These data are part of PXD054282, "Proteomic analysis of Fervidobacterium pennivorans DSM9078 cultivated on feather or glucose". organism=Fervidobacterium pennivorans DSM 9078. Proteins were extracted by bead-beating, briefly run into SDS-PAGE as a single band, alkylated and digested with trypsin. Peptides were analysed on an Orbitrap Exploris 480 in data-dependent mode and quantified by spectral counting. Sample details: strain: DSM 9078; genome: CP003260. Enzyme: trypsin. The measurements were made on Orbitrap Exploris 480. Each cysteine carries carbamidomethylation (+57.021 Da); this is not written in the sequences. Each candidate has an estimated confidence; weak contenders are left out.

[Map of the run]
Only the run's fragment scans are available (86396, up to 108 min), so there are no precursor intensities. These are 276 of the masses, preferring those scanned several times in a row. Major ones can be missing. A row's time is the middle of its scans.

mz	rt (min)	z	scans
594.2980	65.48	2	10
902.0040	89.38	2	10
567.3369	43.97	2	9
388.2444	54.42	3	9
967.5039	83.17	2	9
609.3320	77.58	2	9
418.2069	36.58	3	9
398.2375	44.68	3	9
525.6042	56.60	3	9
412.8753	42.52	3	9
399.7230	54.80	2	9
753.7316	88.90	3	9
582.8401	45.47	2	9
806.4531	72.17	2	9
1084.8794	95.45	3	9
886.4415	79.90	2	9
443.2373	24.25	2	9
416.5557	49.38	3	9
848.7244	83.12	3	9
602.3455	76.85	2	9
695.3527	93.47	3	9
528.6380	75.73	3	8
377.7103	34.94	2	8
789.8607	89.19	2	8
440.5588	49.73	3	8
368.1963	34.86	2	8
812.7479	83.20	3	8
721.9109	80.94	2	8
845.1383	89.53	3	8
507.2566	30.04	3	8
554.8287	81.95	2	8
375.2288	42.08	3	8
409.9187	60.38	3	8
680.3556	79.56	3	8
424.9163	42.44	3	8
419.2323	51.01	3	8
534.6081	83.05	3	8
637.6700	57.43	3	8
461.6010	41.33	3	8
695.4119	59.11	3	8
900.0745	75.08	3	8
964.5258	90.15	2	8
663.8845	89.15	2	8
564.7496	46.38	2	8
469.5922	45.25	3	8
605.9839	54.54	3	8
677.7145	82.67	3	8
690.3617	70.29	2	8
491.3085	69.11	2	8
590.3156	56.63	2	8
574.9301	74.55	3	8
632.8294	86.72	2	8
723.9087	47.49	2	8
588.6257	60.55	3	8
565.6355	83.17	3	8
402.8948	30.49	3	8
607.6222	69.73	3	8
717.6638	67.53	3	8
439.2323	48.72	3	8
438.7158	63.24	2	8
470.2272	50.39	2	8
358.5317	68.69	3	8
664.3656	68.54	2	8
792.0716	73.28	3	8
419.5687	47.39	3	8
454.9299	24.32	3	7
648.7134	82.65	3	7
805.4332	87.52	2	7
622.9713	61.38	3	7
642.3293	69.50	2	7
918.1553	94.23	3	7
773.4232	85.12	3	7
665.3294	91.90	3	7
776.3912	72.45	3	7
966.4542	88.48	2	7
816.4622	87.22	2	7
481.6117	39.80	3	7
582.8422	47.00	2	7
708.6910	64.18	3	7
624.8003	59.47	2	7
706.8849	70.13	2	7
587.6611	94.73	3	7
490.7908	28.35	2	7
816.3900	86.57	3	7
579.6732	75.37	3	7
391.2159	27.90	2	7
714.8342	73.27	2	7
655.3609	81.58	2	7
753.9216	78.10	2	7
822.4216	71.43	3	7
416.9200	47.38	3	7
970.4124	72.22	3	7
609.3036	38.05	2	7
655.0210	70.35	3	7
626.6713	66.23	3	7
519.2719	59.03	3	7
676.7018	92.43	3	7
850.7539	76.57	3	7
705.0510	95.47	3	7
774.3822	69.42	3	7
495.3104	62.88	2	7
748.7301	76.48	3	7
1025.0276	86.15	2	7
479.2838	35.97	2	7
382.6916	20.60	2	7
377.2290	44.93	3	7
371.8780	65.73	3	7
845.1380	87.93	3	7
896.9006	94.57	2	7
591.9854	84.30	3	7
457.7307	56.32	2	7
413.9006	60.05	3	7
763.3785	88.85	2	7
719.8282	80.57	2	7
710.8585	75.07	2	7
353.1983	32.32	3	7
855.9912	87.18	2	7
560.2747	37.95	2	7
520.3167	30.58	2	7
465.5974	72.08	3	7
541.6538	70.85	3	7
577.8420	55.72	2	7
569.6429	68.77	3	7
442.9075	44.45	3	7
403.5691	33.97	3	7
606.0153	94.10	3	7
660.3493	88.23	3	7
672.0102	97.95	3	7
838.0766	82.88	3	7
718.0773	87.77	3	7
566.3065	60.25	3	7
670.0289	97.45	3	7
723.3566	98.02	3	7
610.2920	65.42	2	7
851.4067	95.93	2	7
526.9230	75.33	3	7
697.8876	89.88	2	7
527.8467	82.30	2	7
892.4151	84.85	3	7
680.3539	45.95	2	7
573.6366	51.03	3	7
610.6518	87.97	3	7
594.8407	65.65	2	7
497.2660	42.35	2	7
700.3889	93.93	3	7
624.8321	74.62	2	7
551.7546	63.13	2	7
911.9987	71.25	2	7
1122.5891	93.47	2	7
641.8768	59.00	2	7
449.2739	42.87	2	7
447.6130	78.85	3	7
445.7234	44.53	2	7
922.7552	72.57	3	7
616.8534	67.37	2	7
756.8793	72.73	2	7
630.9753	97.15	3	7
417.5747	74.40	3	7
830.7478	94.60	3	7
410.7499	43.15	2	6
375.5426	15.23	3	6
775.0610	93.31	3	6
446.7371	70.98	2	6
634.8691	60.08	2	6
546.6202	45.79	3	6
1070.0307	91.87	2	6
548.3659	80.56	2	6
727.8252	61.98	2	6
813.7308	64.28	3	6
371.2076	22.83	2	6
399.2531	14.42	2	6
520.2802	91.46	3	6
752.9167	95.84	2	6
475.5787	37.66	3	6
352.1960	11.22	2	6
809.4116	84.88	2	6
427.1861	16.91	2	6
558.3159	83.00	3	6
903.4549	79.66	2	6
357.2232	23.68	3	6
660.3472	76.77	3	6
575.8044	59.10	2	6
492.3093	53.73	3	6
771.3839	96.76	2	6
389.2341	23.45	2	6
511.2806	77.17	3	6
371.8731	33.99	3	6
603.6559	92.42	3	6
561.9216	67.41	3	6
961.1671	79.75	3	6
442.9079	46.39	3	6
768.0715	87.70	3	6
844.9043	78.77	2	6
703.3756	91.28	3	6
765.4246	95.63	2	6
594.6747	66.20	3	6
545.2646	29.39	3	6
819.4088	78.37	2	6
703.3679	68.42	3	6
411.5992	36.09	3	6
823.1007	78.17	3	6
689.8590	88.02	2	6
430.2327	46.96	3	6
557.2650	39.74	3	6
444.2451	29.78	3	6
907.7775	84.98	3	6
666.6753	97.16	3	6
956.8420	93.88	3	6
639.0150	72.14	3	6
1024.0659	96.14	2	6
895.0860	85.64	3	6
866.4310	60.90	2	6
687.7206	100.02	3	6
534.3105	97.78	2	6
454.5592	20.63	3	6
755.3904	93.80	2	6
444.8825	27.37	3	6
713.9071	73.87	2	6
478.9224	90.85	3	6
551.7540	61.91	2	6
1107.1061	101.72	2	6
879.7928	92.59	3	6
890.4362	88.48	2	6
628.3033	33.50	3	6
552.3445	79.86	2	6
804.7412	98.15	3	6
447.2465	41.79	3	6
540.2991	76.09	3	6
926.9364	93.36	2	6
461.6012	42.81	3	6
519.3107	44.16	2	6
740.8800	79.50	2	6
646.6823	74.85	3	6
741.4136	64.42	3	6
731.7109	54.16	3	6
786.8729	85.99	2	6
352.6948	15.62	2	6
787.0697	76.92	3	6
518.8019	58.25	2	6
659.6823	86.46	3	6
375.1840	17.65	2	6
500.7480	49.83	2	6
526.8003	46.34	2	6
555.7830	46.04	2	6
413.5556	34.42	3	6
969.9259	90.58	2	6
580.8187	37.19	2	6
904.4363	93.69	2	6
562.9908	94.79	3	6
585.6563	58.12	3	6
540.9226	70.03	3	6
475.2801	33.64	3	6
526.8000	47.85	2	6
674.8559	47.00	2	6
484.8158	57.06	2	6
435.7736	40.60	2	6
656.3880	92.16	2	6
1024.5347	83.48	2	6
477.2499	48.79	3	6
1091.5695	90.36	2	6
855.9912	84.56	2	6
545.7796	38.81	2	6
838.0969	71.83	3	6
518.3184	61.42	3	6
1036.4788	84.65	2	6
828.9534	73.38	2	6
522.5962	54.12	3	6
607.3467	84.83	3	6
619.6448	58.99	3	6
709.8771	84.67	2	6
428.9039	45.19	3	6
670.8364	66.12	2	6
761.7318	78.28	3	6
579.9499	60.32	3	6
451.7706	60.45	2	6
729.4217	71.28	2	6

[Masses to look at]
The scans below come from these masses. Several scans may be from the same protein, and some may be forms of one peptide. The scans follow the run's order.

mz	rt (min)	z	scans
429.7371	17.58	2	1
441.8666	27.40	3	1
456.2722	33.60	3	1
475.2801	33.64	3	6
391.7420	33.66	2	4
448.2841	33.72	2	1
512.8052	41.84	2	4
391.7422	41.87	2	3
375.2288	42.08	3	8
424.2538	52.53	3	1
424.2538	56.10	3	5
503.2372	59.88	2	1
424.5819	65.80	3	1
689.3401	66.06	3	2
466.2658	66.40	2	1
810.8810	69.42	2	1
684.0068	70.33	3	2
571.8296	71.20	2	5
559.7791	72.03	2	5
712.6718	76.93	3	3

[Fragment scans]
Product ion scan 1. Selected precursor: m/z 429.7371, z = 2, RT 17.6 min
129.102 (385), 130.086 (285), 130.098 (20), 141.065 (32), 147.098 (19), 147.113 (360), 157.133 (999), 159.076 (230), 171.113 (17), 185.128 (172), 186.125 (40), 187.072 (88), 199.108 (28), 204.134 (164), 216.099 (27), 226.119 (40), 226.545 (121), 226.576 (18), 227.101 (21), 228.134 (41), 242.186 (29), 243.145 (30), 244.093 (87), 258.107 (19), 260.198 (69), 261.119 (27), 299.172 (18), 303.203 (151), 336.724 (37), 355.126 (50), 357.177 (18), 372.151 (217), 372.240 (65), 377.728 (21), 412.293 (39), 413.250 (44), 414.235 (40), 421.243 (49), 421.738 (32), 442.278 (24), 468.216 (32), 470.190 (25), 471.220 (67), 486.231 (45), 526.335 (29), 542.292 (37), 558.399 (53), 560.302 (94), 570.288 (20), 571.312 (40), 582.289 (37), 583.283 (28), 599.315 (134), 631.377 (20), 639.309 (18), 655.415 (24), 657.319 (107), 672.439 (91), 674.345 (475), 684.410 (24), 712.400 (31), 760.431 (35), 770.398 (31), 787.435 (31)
Hits:
- ALNEQVGK 99%
From: Ferritin (Ferpe_0764, H9UBI8)
Interpreted peaks: 129.102 is y1-H2O | 130.086 is y1-NH3 | 147.113 is y1 | 157.133 is a2 | 185.128 is b2 | 186.125 is y2-H2O | 204.134 is y2 | 216.099 is internal-NE-CO | 228.134 is internal-LN | 244.093 is internal-NE | 258.107 is internal-EQ | 299.172 is b3 | 303.203 is y3 | 357.177 is internal-LNE | 372.151 is internal-NEQ | 413.250 is y4-H2O | 414.235 is y4-NH3 | 471.220 is internal-NEQV | 542.292 is y5-H2O | 560.302 is y5 | 657.319 is y6-NH3 | 674.345 is y6 | 770.398 is y7-NH3 | 787.435 is y7
Probably mixed in: DANKGLIK (2+), giving 187.072 is b2 | 260.198 is y2 | 486.231 is b5 | 558.399 is y5 | 599.315 is b6 | 672.439 is y6 | 712.400 is b7

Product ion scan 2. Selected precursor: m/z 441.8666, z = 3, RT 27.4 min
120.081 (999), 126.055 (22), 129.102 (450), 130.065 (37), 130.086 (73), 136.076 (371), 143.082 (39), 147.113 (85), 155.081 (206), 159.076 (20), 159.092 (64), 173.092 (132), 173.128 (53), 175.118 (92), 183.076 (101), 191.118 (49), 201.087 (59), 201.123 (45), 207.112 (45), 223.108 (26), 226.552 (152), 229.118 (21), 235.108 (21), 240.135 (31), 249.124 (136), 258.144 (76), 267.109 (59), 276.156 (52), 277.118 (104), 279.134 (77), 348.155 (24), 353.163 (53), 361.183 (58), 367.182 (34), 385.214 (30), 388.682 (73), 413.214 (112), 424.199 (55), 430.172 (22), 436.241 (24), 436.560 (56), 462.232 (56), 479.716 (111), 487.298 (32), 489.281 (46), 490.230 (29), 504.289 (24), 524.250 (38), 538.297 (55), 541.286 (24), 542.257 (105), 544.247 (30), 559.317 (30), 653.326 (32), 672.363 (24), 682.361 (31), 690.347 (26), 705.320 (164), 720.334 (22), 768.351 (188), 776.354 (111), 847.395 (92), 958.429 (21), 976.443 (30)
Hits:
- EAFEAAYEHEK 99%
From: Ferritin (Ferpe_0764, H9UBI8)
Interpreted peaks: 120.081 is immonium F | 129.102 is y1-H2O | 130.086 is y1-NH3 | 136.076 is immonium Y | 143.082 is internal-AA | 147.113 is y1 | 173.092 is a2 | 183.076 is b2-H2O | 201.087 is b2 | 207.112 is y3^2+ | 235.108 is internal-AY | 249.124 is internal-FE-CO | 258.144 is y2-H2O | 267.109 is internal-EH | 276.156 is y2 | 277.118 is internal-FE | 348.155 is b3 | 353.163 is y5^2+ | 388.682 is y6^2+ | 413.214 is y3 | 424.199 is y7^2+ | 430.172 is internal-YEH | 479.716 is y8-H2O^2+ | 524.250 is y4-H2O | 542.257 is y4 | 705.320 is y5 | 776.354 is y6 | 847.395 is y7 | 958.429 is y8-H2O | 976.443 is y8

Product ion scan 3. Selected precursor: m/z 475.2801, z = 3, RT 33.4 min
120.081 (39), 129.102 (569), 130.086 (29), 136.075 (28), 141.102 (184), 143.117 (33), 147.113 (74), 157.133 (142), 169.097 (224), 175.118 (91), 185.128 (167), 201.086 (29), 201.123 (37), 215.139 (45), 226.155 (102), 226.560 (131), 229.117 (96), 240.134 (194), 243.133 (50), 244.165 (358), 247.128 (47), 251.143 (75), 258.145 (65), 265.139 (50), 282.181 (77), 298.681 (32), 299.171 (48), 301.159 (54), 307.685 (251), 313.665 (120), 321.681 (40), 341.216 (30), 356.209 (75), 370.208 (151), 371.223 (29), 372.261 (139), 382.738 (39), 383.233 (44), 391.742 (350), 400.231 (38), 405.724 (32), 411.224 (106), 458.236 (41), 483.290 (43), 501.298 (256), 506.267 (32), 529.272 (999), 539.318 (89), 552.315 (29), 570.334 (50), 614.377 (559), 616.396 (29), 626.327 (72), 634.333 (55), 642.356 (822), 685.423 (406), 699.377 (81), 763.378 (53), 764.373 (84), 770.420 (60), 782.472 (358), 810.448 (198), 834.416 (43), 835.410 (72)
Hits:
- GSRVELPALEKPK 99%
From: Ferritin (Ferpe_0764, H9UBI8)
Interpreted peaks: 129.102 is y1-H2O | 130.086 is y1-NH3 | 141.102 is internal-PA-CO | 147.113 is y1 | 157.133 is internal-AL-CO | 169.097 is internal-PA | 185.128 is internal-AL | 201.123 is internal-VE-CO | 215.139 is internal-EL-CO | 226.155 is y2-H2O | 229.117 is internal-VE | 240.134 is internal-EK-H2O | 243.133 is internal-EL | 244.165 is y2 | 258.145 is internal-EK | 265.139 is b5^2+ | 282.181 is internal-LPA | 301.159 is b3 | 321.681 is b6^2+ | 370.208 is b7^2+ | 372.261 is y3 | 382.738 is y7-H2O^2+ | 383.233 is y7-NH3^2+ | 391.742 is y7^2+ | 400.231 is b4 | 405.724 is b8^2+ | 411.224 is internal-ELPA | 483.290 is y4-H2O | 501.298 is y4 | 529.272 is b5 | 539.318 is internal-PALEK | 614.377 is y5 | 642.356 is b6 | 685.423 is y6 | 782.472 is y7 | 810.448 is b8

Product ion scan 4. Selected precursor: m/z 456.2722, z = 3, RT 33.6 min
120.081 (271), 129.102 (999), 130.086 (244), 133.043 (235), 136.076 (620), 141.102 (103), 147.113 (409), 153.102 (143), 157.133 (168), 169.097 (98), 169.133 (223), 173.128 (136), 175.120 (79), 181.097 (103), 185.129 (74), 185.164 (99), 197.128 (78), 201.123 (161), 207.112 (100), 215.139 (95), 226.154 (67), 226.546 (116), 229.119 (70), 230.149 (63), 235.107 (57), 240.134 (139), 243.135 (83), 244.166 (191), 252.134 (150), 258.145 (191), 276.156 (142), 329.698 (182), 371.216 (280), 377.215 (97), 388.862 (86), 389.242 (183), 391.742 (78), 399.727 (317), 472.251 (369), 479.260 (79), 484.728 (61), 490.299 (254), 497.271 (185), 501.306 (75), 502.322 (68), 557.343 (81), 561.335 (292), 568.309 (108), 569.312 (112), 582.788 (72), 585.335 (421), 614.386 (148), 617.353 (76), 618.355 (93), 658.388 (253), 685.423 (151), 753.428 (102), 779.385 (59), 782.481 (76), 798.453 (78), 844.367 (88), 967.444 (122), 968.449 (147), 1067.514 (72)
Compared with scan 3, this peptide measures about 57.02 Da lighter. Recurring here: that scan's y1, y2, y4, y5, y6, y7 and y7^2+. Moved by the same mass, divided by the ion's charge: that scan's b5 to 472.251 (b4 here), b6 to 585.335 (b5 here), b8 to 753.428 (b7 here), b8^2+ to 377.215 (b7^2+ here).
Hits:
- SRVELPALEKPK 99%
From: Ferritin (Ferpe_0764, H9UBI8)
Interpreted peaks: 129.102 is y1-H2O | 130.086 is y1-NH3 | 147.113 is y1 | 226.154 is y2-H2O | 244.166 is y2 | 377.215 is b7^2+ | 391.742 is y7^2+ | 472.251 is b4 | 501.306 is y4 | 557.343 is a5 | 568.309 is b5-NH3 | 585.335 is b5 | 614.386 is y5 | 685.423 is y6 | 753.428 is b7 | 782.481 is y7

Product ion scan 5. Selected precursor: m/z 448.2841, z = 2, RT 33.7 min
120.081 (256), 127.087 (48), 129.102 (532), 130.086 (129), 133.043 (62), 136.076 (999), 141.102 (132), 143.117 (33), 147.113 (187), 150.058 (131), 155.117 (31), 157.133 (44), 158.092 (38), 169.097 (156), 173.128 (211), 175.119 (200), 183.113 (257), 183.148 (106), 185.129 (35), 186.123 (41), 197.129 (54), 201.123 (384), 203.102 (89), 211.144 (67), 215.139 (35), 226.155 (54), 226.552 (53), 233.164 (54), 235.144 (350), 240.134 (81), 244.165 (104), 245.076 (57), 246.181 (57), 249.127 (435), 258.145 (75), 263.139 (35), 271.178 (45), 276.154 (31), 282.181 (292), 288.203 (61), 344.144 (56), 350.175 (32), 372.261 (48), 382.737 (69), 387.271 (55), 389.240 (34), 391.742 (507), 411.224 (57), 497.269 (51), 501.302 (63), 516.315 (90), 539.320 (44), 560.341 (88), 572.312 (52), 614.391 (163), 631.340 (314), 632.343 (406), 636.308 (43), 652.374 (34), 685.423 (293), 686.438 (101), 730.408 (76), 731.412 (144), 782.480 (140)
Relative to scan 4, this peptide measures about 471.24 Da lighter. The peaks in common include that scan's y1, y2, y4, y5, y6, y7 and y7^2+. Moved by the same mass: that scan's b7 to 282.181 (b3 here).
Hits:
- LPALEKPK 99%
From: Ferritin (Ferpe_0764, H9UBI8)
Interpreted peaks: 129.102 is y1-H2O | 130.086 is y1-NH3 | 147.113 is y1 | 183.148 is a2 | 211.144 is b2 | 226.155 is y2-H2O | 244.165 is y2 | 282.181 is b3 | 372.261 is y3 | 382.737 is y7-H2O^2+ | 391.742 is y7^2+ | 411.224 is internal-PALE | 501.302 is y4 | 539.320 is internal-PALEK | 614.391 is y5 | 685.423 is y6 | 782.480 is y7

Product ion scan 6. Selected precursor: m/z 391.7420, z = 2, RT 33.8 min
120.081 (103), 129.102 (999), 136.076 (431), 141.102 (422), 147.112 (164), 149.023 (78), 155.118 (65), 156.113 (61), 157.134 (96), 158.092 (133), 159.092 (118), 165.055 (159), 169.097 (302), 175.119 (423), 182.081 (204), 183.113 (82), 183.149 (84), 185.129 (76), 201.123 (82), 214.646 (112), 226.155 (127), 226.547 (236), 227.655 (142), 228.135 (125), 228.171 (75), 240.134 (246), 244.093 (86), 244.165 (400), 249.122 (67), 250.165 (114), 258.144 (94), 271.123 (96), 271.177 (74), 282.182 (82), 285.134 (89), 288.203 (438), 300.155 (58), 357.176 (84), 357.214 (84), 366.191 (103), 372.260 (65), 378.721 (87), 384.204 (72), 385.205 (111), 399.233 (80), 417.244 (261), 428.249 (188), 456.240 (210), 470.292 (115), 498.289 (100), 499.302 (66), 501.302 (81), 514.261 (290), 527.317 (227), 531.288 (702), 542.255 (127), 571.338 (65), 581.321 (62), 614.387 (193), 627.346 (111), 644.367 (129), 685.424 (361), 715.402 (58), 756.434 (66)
Compared with scan 5, the neutral mass is about 113.08 Da lighter. Shared peaks include scan 5's y1, y2, y3, y4, y5 and y6. Shifted by that mass: that scan's b3 to 169.097 (b2 here).
Hits:
- PALEKPK 99%
From: Ferritin (Ferpe_0764, H9UBI8)
Interpreted peaks: 129.102 is y1-H2O | 141.102 is a2 | 147.112 is y1 | 169.097 is b2 | 226.155 is y2-H2O | 244.165 is y2 | 282.182 is b3 | 372.260 is y3 | 501.302 is y4 | 614.387 is y5 | 685.424 is y6

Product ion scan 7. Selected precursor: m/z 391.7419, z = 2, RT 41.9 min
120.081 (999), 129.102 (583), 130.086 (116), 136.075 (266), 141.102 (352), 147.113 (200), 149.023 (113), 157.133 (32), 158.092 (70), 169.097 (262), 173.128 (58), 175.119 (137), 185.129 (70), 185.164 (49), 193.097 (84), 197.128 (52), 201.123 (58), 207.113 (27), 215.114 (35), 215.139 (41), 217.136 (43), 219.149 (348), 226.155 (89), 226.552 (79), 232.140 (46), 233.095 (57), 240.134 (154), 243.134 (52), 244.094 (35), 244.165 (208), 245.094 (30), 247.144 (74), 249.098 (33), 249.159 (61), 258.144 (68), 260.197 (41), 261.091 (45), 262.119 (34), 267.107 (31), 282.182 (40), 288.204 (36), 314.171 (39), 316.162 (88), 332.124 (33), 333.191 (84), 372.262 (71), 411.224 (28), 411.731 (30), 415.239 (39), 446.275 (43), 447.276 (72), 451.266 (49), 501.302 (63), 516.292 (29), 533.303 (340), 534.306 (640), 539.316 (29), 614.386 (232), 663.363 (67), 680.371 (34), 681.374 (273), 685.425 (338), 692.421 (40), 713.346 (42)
Same precursor as scan 6, but 8 min later. Recurring here: that scan's b2, b3, y1, y2, y3, y4, y5 and y6.
Hits:
- PALEKPK 99%
From: Ferritin (Ferpe_0764, H9UBI8)
Interpreted peaks: 129.102 is y1-H2O | 130.086 is y1-NH3 | 141.102 is a2 | 147.113 is y1 | 169.097 is b2 | 226.155 is y2-H2O | 244.165 is y2 | 282.182 is b3 | 314.171 is internal-ALE | 372.262 is y3 | 411.224 is b4 | 501.302 is y4 | 539.316 is b5 | 614.386 is y5 | 685.425 is y6

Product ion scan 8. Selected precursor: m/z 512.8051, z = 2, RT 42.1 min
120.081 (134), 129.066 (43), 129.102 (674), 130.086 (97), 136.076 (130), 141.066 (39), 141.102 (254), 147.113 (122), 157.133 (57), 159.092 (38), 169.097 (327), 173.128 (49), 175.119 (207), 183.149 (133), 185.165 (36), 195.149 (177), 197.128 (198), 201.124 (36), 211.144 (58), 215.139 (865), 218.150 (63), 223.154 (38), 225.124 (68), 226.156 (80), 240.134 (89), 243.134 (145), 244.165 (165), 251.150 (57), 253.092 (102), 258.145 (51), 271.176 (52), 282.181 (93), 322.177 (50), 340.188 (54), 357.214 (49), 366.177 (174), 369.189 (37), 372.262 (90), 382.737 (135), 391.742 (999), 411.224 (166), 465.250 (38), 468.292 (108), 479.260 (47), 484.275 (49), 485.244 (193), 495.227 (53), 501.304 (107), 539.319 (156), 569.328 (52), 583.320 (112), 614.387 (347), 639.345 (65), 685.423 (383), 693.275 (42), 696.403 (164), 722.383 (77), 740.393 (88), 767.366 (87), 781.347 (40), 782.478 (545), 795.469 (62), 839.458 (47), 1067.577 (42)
Relative to scan 5, the neutral mass is about 129.04 Da heavier. The peaks in common include that scan's y1, y2, y3, y4, y5, y6, y7 and y7^2+. Moved by the same mass: scan 5's b2 to 340.188 (b3 here), b3 to 411.224 (b4 here).
Hits:
- ELPALEKPK 99%
From: Ferritin (Ferpe_0764, H9UBI8)
Interpreted peaks: 129.102 is y1-H2O | 130.086 is y1-NH3 | 141.102 is internal-PA-CO | 147.113 is y1 | 169.097 is internal-PA | 183.149 is internal-LP-CO | 211.144 is internal-LP | 215.139 is a2 | 225.124 is b2-H2O | 226.156 is y2-H2O | 240.134 is internal-EK-H2O | 243.134 is b2 | 244.165 is y2 | 258.145 is internal-EK | 282.181 is internal-LPA | 322.177 is b3-H2O | 340.188 is b3 | 372.262 is y3 | 382.737 is y7-H2O^2+ | 391.742 is y7^2+ | 411.224 is b4 | 484.275 is y4-NH3 | 501.304 is y4 | 539.319 is internal-PALEK | 614.387 is y5 | 685.423 is y6 | 782.478 is y7

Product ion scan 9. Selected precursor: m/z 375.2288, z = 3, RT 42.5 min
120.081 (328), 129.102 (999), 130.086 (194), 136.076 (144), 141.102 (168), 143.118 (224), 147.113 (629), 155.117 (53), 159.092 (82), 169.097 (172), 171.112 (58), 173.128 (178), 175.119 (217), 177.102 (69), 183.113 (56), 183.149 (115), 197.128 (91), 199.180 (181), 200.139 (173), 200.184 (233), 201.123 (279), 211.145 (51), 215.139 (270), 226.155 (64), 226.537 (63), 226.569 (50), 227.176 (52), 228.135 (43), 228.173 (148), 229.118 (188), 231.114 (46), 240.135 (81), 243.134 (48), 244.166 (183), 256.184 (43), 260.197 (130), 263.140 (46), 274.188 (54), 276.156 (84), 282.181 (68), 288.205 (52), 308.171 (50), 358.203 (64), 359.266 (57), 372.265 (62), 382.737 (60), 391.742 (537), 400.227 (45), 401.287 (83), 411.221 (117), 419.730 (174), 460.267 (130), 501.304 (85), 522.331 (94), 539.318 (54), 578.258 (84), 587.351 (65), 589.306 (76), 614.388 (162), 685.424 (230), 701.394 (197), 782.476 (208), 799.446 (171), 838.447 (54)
Relative to scan 8, the neutral mass is about 99.07 Da heavier. Shared peaks include scan 8's y1, y2, y4, y5, y6, y7 and y7^2+.
Hits:
- VELPALEKPK 99%
From: Ferritin (Ferpe_0764, H9UBI8)
Interpreted peaks: 129.102 is y1-H2O | 130.086 is y1-NH3 | 147.113 is y1 | 201.123 is a2 | 226.155 is y2-H2O | 229.118 is b2 | 244.166 is y2 | 282.181 is internal-LPA | 382.737 is y7-H2O^2+ | 391.742 is y7^2+ | 411.221 is internal-ELPA | 501.304 is y4 | 539.318 is internal-PALEK | 614.388 is y5 | 685.424 is y6 | 782.476 is y7

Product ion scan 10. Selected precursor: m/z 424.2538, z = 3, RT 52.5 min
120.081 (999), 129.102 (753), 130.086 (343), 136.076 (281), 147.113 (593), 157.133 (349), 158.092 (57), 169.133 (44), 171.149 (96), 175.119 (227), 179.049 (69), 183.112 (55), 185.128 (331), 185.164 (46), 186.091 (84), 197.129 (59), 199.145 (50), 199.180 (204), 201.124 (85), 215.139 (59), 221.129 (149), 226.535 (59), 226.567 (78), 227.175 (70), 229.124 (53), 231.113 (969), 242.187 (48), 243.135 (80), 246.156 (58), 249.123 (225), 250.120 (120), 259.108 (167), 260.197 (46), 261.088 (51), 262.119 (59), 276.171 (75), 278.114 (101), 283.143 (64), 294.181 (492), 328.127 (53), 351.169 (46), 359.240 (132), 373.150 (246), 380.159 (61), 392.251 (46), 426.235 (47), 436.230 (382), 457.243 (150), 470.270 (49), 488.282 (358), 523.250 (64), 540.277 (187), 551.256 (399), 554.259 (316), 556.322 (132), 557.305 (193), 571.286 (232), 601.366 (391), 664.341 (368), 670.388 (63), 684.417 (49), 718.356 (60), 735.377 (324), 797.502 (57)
Hits:
- KSINNILEIAR 90%
From: Ferritin (Ferpe_0764, H9UBI8)
Interpreted peaks: 158.092 is y1-NH3 | 175.119 is y1 | 246.156 is y2 | 359.240 is y3 | 426.235 is b4-NH3 | 470.270 is y4-H2O | 488.282 is y4 | 540.277 is b5-NH3 | 557.305 is b5 | 601.366 is y5 | 670.388 is b6

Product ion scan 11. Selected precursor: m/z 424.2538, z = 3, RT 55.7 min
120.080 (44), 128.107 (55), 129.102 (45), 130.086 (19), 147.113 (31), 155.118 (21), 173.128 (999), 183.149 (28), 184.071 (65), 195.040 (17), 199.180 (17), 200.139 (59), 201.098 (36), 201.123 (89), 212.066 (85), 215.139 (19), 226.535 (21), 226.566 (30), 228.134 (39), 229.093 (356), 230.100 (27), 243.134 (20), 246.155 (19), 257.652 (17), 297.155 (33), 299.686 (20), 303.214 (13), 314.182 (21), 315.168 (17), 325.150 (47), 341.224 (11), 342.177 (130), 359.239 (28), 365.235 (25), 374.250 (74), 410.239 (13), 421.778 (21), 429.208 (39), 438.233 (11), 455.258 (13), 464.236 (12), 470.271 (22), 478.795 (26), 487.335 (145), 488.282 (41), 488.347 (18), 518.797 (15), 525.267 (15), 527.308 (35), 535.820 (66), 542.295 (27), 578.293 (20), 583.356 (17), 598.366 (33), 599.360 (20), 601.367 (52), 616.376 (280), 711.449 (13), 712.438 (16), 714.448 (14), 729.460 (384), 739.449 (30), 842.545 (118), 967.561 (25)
Hits:
- SINNILEIARK 99%
From: Ferritin (Ferpe_0764, H9UBI8)
Interpreted peaks: 129.102 is y1-H2O | 130.086 is y1-NH3 | 147.113 is y1 | 173.128 is a2 | 200.139 is internal-IN-CO | 201.098 is internal-NN-CO | 201.123 is b2 | 215.139 is internal-LE-CO | 228.134 is internal-IN | 229.093 is internal-NN | 243.134 is internal-LE | 297.155 is b3-H2O | 299.686 is y5-H2O^2+ | 303.214 is y2 | 315.168 is b3 | 342.177 is internal-INN | 365.235 is y6^2+ | 374.250 is y3 | 421.778 is y7^2+ | 429.208 is b4 | 455.258 is internal-INNI | 470.271 is internal-EIAR | 478.795 is y8^2+ | 487.335 is y4 | 525.267 is b5-NH3 | 527.308 is y9-NH3^2+ | 535.820 is y9^2+ | 542.295 is b5 | 583.356 is y10-H2O^2+ | 598.366 is y5-H2O | 616.376 is y5 | 711.449 is y6-H2O | 712.438 is y6-NH3 | 729.460 is y6 | 842.545 is y7

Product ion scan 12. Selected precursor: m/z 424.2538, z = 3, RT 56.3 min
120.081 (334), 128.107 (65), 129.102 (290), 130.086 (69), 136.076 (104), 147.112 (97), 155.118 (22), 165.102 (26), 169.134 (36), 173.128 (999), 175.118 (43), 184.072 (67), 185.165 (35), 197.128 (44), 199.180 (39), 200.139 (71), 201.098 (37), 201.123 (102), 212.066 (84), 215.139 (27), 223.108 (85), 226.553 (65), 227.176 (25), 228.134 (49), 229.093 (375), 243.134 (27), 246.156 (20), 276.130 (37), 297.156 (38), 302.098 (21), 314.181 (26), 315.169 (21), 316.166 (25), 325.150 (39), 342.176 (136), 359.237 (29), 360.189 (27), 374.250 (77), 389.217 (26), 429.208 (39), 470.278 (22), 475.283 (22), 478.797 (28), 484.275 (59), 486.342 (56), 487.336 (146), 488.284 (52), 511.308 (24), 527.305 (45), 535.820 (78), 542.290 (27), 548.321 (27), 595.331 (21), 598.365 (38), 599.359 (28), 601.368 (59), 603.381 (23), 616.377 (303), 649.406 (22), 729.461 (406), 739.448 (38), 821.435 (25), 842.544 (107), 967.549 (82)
Same precursor as scan 11. Recurring here: scan 11's y1, y3, y4, y5, y6, y7, y8^2+ and y9^2+.
Hits:
- SINNILEIARK 99%
From: Ferritin (Ferpe_0764, H9UBI8)
Interpreted peaks: 129.102 is y1-H2O | 130.086 is y1-NH3 | 147.112 is y1 | 173.128 is a2 | 199.180 is internal-IL-CO | 200.139 is internal-IN-CO | 201.098 is internal-NN-CO | 201.123 is b2 | 215.139 is internal-LE-CO | 227.176 is internal-IL | 228.134 is internal-IN | 229.093 is internal-NN | 243.134 is internal-LE | 297.156 is b3-H2O | 315.169 is b3 | 342.176 is internal-INN | 374.250 is y3 | 429.208 is b4 | 478.797 is y8^2+ | 487.336 is y4 | 527.305 is y9-NH3^2+ | 535.820 is y9^2+ | 542.290 is b5 | 598.365 is y5-H2O | 616.377 is y5 | 729.461 is y6 | 842.544 is y7

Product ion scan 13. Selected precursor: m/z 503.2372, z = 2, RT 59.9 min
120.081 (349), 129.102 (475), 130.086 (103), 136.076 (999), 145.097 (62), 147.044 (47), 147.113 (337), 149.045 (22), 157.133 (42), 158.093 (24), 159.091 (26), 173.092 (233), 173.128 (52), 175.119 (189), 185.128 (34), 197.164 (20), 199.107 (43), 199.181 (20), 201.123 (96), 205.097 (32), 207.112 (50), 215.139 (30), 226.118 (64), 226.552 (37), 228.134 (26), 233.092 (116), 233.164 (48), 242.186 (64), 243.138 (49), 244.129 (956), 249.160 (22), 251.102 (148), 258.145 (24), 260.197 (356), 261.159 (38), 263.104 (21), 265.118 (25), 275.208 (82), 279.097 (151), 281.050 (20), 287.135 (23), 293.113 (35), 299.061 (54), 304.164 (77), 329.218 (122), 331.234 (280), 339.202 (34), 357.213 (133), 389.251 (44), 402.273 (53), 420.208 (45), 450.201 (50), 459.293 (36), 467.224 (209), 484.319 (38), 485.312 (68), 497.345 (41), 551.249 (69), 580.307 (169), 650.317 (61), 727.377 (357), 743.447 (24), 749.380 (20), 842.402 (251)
Hits:
- YDFLYER 99%
From: Ferritin (Ferpe_0764, H9UBI8)
Interpreted peaks: 120.081 is immonium F | 136.076 is immonium Y | 158.093 is y1-NH3 | 175.119 is y1 | 251.102 is a2 | 279.097 is b2 | 287.135 is y2-NH3 | 304.164 is y2 | 450.201 is y3-NH3 | 467.224 is y3 | 580.307 is y4 | 727.377 is y5 | 842.402 is y6

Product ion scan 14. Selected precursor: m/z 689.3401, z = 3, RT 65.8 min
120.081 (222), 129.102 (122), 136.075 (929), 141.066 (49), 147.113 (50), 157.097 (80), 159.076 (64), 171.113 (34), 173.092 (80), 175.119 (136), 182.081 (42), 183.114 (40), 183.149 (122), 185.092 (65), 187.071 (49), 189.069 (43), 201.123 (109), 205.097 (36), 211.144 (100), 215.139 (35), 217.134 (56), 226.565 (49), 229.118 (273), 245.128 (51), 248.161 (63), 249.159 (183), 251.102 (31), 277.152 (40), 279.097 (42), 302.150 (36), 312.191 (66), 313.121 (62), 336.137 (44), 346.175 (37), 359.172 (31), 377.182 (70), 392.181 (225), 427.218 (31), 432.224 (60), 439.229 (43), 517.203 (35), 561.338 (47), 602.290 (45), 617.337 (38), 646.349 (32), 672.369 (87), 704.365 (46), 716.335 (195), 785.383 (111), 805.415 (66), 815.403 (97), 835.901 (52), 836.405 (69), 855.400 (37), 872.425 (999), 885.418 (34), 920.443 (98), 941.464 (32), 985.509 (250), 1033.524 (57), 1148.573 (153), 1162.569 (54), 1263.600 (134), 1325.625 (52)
Hits:
- SPLEAFEAAYEH[+15.9949]EKSITK 30%
- other 70%
From: Ferritin (Ferpe_0764, H9UBI8), if the peptide is right
Interpreted peaks: 120.081 is immonium F | 129.102 is y1-H2O | 136.075 is immonium Y | 147.113 is y1 | 157.097 is a2 | 185.092 is b2 | 248.161 is y2 | 427.218 is b4 | 517.203 is internal-AYEH[+15.9949] | 941.464 is y16^2+

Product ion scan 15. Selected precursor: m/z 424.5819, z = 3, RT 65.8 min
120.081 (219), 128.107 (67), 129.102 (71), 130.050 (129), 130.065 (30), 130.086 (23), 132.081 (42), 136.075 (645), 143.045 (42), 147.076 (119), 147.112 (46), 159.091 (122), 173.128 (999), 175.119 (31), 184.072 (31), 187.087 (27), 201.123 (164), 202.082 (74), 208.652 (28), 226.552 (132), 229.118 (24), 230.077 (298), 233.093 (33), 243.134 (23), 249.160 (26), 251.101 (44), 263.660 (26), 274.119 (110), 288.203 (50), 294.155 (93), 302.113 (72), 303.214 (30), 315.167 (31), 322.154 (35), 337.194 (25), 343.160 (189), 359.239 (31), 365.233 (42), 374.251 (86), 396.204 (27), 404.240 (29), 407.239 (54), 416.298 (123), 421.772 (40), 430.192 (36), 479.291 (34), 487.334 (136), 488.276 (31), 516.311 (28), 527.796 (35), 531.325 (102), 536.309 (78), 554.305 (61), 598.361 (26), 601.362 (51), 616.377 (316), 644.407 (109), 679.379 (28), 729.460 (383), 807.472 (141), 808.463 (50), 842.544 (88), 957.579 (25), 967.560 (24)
Against scan 11, the neutral mass is about 0.98 Da heavier. Recurring here: scan 11's y2, y3, y4, y5, y6, y6^2+, y7 and y7^2+. Moved by the same mass, divided by the ion's charge: scan 11's b4 to 430.192, y8^2+ to 479.291, y9^2+ to 536.309.
Hits:
- SINN[+0.9840]ILEIARK 98%
From: Ferritin (Ferpe_0764, H9UBI8)
Interpreted peaks: 129.102 is y1-H2O | 130.086 is y1-NH3 | 147.112 is y1 | 173.128 is a2 | 201.123 is b2 | 202.082 is internal-NN[+0.9840]-CO | 229.118 is internal-N[+0.9840]I | 230.077 is internal-NN[+0.9840] | 243.134 is internal-LE | 303.214 is y2 | 315.167 is b3 | 343.160 is internal-INN[+0.9840] | 365.233 is y6^2+ | 374.251 is y3 | 421.772 is y7^2+ | 430.192 is b4 | 479.291 is y8^2+ | 487.334 is y4 | 527.796 is y9-NH3^2+ | 536.309 is y9^2+ | 554.305 is b10-H2O^2+ | 598.361 is y5-H2O | 616.377 is y5 | 729.460 is y6 | 842.544 is y7 | 957.579 is y8

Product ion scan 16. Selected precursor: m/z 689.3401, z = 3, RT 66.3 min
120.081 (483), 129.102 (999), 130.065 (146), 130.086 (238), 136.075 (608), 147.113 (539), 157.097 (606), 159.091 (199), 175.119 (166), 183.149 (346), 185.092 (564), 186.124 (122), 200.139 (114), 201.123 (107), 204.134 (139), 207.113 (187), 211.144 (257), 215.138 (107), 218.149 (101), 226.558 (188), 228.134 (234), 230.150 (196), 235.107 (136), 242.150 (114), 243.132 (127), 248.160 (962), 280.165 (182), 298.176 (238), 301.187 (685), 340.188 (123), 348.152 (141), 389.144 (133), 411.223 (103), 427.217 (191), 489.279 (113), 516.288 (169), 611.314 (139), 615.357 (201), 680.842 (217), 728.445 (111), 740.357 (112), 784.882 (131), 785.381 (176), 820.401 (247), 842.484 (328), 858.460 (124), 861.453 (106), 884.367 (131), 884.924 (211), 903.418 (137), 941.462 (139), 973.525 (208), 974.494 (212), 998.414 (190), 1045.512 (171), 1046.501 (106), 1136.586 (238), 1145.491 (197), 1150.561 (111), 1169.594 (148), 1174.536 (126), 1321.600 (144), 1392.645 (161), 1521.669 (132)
Hits:
- SPLEAFEAAYEH[+15.9949]EKSITK 70%
- other 30%
From: Ferritin (Ferpe_0764, H9UBI8), if the peptide is right
Interpreted peaks: 120.081 is immonium F | 129.102 is y1-H2O | 130.086 is y1-NH3 | 136.075 is immonium Y | 147.113 is y1 | 157.097 is a2 | 183.149 is internal-PL-CO | 185.092 is b2 | 201.123 is internal-SI | 207.113 is internal-AY-CO | 211.144 is internal-PL | 215.138 is internal-IT | 230.150 is y2-H2O | 235.107 is internal-AY | 243.132 is internal-LE | 248.160 is y2 | 280.165 is b3-H2O | 298.176 is b3 | 340.188 is internal-PLE | 348.152 is internal-EAF | 411.223 is internal-PLEA | 427.217 is b4 | 611.314 is y10^2+ | 784.882 is y13^2+ | 785.381 is y13^2+ M+1 | 820.401 is y14^2+ | 858.460 is y7 | 884.924 is y15^2+ | 941.462 is y16^2+

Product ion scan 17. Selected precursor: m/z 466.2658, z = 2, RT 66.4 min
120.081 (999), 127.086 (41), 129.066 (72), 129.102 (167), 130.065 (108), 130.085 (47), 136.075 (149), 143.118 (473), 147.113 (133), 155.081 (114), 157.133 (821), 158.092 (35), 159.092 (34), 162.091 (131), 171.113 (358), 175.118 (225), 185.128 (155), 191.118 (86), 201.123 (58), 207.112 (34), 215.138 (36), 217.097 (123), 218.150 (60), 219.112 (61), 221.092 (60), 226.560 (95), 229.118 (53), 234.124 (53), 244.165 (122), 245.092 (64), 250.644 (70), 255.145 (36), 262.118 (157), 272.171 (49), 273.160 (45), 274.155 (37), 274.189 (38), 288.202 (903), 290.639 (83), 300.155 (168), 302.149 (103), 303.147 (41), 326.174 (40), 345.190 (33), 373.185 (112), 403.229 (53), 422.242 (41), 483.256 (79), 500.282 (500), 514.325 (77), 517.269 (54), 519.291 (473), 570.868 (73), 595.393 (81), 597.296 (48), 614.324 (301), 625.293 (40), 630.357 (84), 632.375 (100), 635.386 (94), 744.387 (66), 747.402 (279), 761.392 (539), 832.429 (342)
Hits:
- AIDLPGFAK 99%
From: Ferritin (Ferpe_0764, H9UBI8)
Interpreted peaks: 120.081 is immonium F | 129.102 is y1-H2O | 130.085 is y1-NH3 | 147.113 is y1 | 157.133 is a2 | 185.128 is b2 | 201.123 is y2-NH3 | 218.150 is y2 | 300.155 is b3 | 302.149 is internal-PGF | 373.185 is internal-PGFA | 422.242 is y4 | 519.291 is y5 | 632.375 is y6 | 747.402 is y7

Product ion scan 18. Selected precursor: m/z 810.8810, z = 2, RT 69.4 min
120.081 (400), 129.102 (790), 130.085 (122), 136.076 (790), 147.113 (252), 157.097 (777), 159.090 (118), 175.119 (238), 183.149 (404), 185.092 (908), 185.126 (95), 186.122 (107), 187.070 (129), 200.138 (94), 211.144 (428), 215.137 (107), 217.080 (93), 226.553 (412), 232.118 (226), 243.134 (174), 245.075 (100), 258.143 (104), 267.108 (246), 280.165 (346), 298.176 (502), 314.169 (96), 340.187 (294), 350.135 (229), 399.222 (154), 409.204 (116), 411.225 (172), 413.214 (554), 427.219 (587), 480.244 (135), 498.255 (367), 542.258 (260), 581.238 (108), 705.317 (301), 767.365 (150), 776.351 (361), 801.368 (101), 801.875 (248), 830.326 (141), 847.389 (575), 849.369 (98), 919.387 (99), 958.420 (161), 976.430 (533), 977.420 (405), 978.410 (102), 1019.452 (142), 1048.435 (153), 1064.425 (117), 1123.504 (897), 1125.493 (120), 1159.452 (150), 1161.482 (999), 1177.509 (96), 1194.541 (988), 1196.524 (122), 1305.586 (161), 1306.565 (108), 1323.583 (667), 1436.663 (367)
Against scan 2, this peptide measures about 297.17 Da heavier. Recurring here: that scan's y1, y3, y4, y5, y6, y7 and y8. Moved by the same mass: that scan's b2 to 498.255 (b5 here).
Hits:
- SPLEAFEAAYEHEK 99%
From: Ferritin (Ferpe_0764, H9UBI8)
Interpreted peaks: 120.081 is immonium F | 129.102 is y1-H2O | 130.085 is y1-NH3 | 136.076 is immonium Y | 147.113 is y1 | 157.097 is a2 | 183.149 is internal-PL-CO | 185.092 is b2 | 211.144 is internal-PL | 215.137 is internal-LE-CO | 243.134 is internal-LE | 258.143 is y2-H2O | 267.108 is internal-EH | 280.165 is b3-H2O | 298.176 is b3 | 314.169 is internal-LEA | 340.187 is internal-PLE | 399.222 is a4 | 409.204 is b4-H2O | 411.225 is internal-PLEA | 413.214 is y3 | 427.219 is b4 | 480.244 is b5-H2O | 498.255 is b5 | 542.258 is y4 | 705.317 is y5 | 767.365 is y13^2+ | 776.351 is y6 | 801.875 is parent-H2O^2+ | 847.389 is y7 | 958.420 is y8-H2O | 976.430 is y8 | 1123.504 is y9 | 1177.509 is y10-NH3 | 1194.541 is y10 | 1305.586 is y11-H2O | 1306.565 is y11-NH3 | 1323.583 is y11 | 1436.663 is y12

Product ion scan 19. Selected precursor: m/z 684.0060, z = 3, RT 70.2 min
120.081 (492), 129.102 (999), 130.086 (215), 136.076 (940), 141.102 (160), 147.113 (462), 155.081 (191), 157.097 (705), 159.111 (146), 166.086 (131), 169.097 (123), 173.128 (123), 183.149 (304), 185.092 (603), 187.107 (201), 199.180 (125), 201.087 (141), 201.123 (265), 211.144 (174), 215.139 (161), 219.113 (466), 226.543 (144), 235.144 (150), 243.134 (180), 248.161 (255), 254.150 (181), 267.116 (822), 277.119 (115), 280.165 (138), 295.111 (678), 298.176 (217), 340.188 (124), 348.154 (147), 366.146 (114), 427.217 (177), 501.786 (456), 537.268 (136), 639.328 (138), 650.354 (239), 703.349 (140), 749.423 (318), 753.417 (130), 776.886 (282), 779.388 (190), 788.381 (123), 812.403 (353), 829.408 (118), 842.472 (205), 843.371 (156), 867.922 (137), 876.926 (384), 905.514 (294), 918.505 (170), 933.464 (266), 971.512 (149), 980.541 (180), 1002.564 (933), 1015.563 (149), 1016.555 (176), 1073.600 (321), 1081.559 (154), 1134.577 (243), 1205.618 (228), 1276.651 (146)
Compared with scan 18, the neutral mass is about 429.25 Da heavier. Recurring here: scan 18's b2, b3, b4 and y1. Moved by the same mass: scan 18's y3 to 842.472 (y7 here), y4 to 971.512 (y8 here), y5 to 1134.577 (y9 here), y6 to 1205.618 (y10 here), y7 to 1276.651 (y11 here).
Hits:
- SPLEAFEAAYEHEKSITK 99%
From: Ferritin (Ferpe_0764, H9UBI8)
Interpreted peaks: 120.081 is immonium F | 129.102 is y1-H2O | 130.086 is y1-NH3 | 136.076 is immonium Y | 147.113 is y1 | 157.097 is a2 | 185.092 is b2 | 248.161 is y2 | 280.165 is b3-H2O | 298.176 is b3 | 340.188 is internal-PLE | 348.154 is internal-EAF | 427.217 is b4 | 703.349 is y12^2+ | 776.886 is y13^2+ | 812.403 is y14^2+ | 842.472 is y7 | 867.922 is y15-H2O^2+ | 876.926 is y15^2+ | 933.464 is y16^2+ | 971.512 is y8 | 1134.577 is y9 | 1205.618 is y10 | 1276.651 is y11

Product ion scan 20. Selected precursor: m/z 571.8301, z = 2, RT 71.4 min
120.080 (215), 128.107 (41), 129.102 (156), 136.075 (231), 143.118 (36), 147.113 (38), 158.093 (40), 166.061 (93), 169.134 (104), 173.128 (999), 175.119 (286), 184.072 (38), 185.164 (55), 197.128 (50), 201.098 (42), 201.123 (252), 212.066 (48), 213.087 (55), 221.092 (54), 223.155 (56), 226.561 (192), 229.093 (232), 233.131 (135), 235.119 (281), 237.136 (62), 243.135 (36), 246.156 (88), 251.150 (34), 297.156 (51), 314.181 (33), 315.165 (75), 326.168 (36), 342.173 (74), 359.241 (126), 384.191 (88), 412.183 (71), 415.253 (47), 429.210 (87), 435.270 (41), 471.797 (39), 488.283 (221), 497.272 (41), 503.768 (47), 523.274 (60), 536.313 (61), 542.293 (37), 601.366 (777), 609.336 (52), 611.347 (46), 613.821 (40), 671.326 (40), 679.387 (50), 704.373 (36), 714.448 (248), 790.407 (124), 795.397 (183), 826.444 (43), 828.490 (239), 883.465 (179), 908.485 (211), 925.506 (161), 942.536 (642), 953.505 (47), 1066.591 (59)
Against scan 10, this peptide measures about 128.09 Da lighter. Shared peaks include scan 10's y1, y2, y3, y4 and y5. Moved by the same mass: scan 10's b5 to 429.210 (b4 here), b6 to 542.293 (b5 here).
Hits:
- SINNILEIAR 99%
From: Ferritin (Ferpe_0764, H9UBI8)
Interpreted peaks: 158.093 is y1-NH3 | 173.128 is a2 | 175.119 is y1 | 201.098 is internal-NN-CO | 201.123 is b2 | 229.093 is internal-NN | 243.135 is internal-LE | 246.156 is y2 | 297.156 is b3-H2O | 315.165 is b3 | 359.241 is y3 | 412.183 is b4-NH3 | 429.210 is b4 | 488.283 is y4 | 542.293 is b5 | 601.366 is y5 | 714.448 is y6 | 828.490 is y7 | 925.506 is y8-NH3 | 942.536 is y8

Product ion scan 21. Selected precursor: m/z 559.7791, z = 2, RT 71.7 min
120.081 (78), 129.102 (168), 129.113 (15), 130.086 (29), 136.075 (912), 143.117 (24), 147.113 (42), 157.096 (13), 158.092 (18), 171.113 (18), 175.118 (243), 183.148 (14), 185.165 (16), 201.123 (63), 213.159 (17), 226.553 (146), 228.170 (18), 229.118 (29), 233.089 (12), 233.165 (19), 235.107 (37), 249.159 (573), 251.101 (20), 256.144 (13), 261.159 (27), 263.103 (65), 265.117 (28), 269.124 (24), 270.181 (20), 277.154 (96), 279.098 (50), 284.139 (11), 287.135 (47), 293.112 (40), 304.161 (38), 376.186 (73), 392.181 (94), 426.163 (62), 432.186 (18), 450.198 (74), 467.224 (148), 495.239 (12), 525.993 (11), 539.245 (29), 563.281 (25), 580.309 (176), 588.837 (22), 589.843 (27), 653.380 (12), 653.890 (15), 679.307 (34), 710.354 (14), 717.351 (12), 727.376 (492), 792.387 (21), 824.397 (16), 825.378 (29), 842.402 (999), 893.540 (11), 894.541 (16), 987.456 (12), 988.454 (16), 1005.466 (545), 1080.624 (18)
Against scan 13, the neutral mass is about 113.08 Da heavier. Recurring here: that scan's y1, y2, y3, y4, y5 and y6. Moved by the same mass: scan 13's b2 to 392.181 (b3 here).
Hits:
- IYDFLYER 99%
From: Ferritin (Ferpe_0764, H9UBI8)
Interpreted peaks: 120.081 is immonium F | 129.113 is immonium R | 136.075 is immonium Y | 158.092 is y1-NH3 | 175.118 is y1 | 233.165 is internal-FL-CO | 235.107 is internal-DF-CO | 249.159 is a2 | 251.101 is internal-YD-CO | 261.159 is internal-FL | 263.103 is internal-DF | 265.117 is internal-YE-CO | 277.154 is b2 | 279.098 is internal-YD | 287.135 is y2-NH3 | 293.112 is internal-YE | 304.161 is y2 | 376.186 is internal-DFL | 392.181 is b3 | 426.163 is internal-YDF | 450.198 is y3-NH3 | 467.224 is y3 | 539.245 is b4 | 563.281 is y4-NH3 | 580.309 is y4 | 710.354 is y5-NH3 | 727.376 is y5 | 824.397 is y6-H2O | 825.378 is y6-NH3 | 842.402 is y6 | 987.456 is y7-H2O | 1005.466 is y7

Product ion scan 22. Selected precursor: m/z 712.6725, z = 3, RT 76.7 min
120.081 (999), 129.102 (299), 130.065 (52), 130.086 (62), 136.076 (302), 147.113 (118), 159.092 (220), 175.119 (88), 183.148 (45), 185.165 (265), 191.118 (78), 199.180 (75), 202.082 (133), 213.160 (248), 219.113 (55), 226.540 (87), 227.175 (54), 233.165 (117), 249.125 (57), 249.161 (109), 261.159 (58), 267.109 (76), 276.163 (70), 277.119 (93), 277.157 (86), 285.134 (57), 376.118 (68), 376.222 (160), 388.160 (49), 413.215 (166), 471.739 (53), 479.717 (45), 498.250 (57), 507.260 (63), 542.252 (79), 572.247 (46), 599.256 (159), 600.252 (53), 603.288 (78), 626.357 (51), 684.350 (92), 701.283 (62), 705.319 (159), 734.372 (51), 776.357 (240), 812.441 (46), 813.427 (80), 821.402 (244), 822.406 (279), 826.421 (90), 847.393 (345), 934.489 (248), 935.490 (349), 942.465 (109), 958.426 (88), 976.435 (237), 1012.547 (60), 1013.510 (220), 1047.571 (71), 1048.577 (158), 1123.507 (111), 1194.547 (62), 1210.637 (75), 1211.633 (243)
Compared with scan 18, this peptide measures about 515.25 Da heavier. Shared peaks include that scan's y3, y4, y5, y6, y7, y8, y9 and y10. Shifted by that mass: scan 18's b3 to 813.427 (b7 here), b4 to 942.465 (b8 here), b5 to 1013.510 (b9 here).
Hits:
- SNWKSPLEAFEAAYEHEK 99%
From: Ferritin (Ferpe_0764, H9UBI8)
Interpreted peaks: 120.081 is immonium F | 129.102 is y1-H2O | 130.086 is y1-NH3 | 136.076 is immonium Y | 147.113 is y1 | 159.092 is immonium W | 191.118 is internal-AF-CO | 202.082 is b2 | 219.113 is internal-AF | 249.125 is internal-FE-CO | 267.109 is internal-EH | 277.119 is internal-FE | 388.160 is b3 | 413.215 is y3 | 471.739 is b8^2+ | 479.717 is y8-H2O^2+ | 498.250 is b4-H2O | 507.260 is b9^2+ | 542.252 is y4 | 603.288 is b5 | 705.319 is y5 | 776.357 is y6 | 813.427 is b7 | 847.393 is y7 | 942.465 is b8 | 958.426 is y8-H2O | 976.435 is y8 | 1013.510 is b9 | 1123.507 is y9 | 1194.547 is y10
Probably mixed in: VIYIISEVTETR (2+), giving 175.119 is y1 | 213.160 is b2 | 376.222 is b3 | 734.372 is y6 | 821.402 is y7 | 934.489 is y8 | 1047.571 is y9 | 1210.637 is y10

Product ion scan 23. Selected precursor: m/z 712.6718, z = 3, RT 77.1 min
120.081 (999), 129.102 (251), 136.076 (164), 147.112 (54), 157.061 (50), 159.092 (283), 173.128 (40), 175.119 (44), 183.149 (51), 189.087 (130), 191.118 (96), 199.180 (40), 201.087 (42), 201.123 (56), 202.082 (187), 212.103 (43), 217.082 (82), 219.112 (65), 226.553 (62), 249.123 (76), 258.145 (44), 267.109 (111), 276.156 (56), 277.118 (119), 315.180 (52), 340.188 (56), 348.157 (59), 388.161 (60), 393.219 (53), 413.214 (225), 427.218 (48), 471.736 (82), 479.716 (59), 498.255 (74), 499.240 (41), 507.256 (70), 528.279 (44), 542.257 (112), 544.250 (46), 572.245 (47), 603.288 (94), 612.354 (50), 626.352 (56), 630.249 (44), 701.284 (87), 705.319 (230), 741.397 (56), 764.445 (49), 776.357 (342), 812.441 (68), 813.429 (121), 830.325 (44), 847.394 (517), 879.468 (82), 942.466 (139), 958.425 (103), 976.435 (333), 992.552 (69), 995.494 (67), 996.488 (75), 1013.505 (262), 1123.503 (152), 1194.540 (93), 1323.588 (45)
Same precursor as scan 22 and at about the same time. Shared peaks include scan 22's y3, y4, y5, y6, y7, y8, y9 and y10.
Hits:
- SNWKSPLEAFEAAYEHEK 99%
From: Ferritin (Ferpe_0764, H9UBI8)
Interpreted peaks: 120.081 is immonium F | 129.102 is y1-H2O | 136.076 is immonium Y | 147.112 is y1 | 159.092 is immonium W | 191.118 is internal-AF-CO | 201.087 is internal-EA | 202.082 is b2 | 219.112 is internal-AF | 249.123 is internal-FE-CO | 258.145 is y2-H2O | 267.109 is internal-EH | 276.156 is y2 | 277.118 is internal-FE | 315.180 is internal-WK | 340.188 is internal-PLE | 348.157 is internal-EAF | 388.161 is b3 | 413.214 is y3 | 427.218 is internal-SPLE | 471.736 is b8^2+ | 479.716 is y8-H2O^2+ | 507.256 is b9^2+ | 542.257 is y4 | 603.288 is b5 | 705.319 is y5 | 776.357 is y6 | 813.429 is b7 | 847.394 is y7 | 942.466 is b8 | 958.425 is y8-H2O | 976.435 is y8 | 995.494 is b9-H2O | 1013.505 is b9 | 1123.503 is y9 | 1194.540 is y10 | 1323.588 is y11

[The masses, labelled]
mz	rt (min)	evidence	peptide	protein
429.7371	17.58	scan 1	ALNEQVGK	Ferritin (H9UBI8)
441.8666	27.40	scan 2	EAFEAAYEHEK	Ferritin (H9UBI8)
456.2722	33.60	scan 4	SRVELPALEKPK	Ferritin (H9UBI8)
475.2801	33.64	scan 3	GSRVELPALEKPK	Ferritin (H9UBI8)
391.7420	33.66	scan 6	PALEKPK	Ferritin (H9UBI8)
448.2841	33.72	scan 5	LPALEKPK	Ferritin (H9UBI8)
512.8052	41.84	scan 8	ELPALEKPK	Ferritin (H9UBI8)
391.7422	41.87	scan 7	PALEKPK	Ferritin (H9UBI8)
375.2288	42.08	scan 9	VELPALEKPK	Ferritin (H9UBI8)
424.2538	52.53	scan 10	KSINNILEIAR	Ferritin (H9UBI8)
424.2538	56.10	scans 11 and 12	SINNILEIARK	Ferritin (H9UBI8)
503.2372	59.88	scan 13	YDFLYER	Ferritin (H9UBI8)
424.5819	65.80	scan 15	SINN[+0.9840]ILEIARK	Ferritin (H9UBI8)
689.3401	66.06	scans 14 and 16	SPLEAFEAAYEH[+15.9949]EKSITK (uncertain)	Ferritin (H9UBI8), if the peptide is right
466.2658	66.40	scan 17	AIDLPGFAK	Ferritin (H9UBI8)
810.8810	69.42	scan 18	SPLEAFEAAYEHEK	Ferritin (H9UBI8)
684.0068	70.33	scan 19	SPLEAFEAAYEHEKSITK	Ferritin (H9UBI8)
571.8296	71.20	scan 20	SINNILEIAR	Ferritin (H9UBI8)
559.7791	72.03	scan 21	IYDFLYER	Ferritin (H9UBI8)
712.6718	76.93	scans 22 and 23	SNWKSPLEAFEAAYEHEK	Ferritin (H9UBI8)

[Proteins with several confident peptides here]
- Scans 1, 2, 3, 4, 5, 6, 7, 8, 9, 10, 11, 12, 13, 15, 17, 18, 19, 20, 21, 22 and 23: 17 peptides of Ferritin (Ferpe_0764, H9UBI8). These scans cover residues 8-15, 32-40 and 56-109 of its 161 residues. Scans 14 and 16 may belong here too.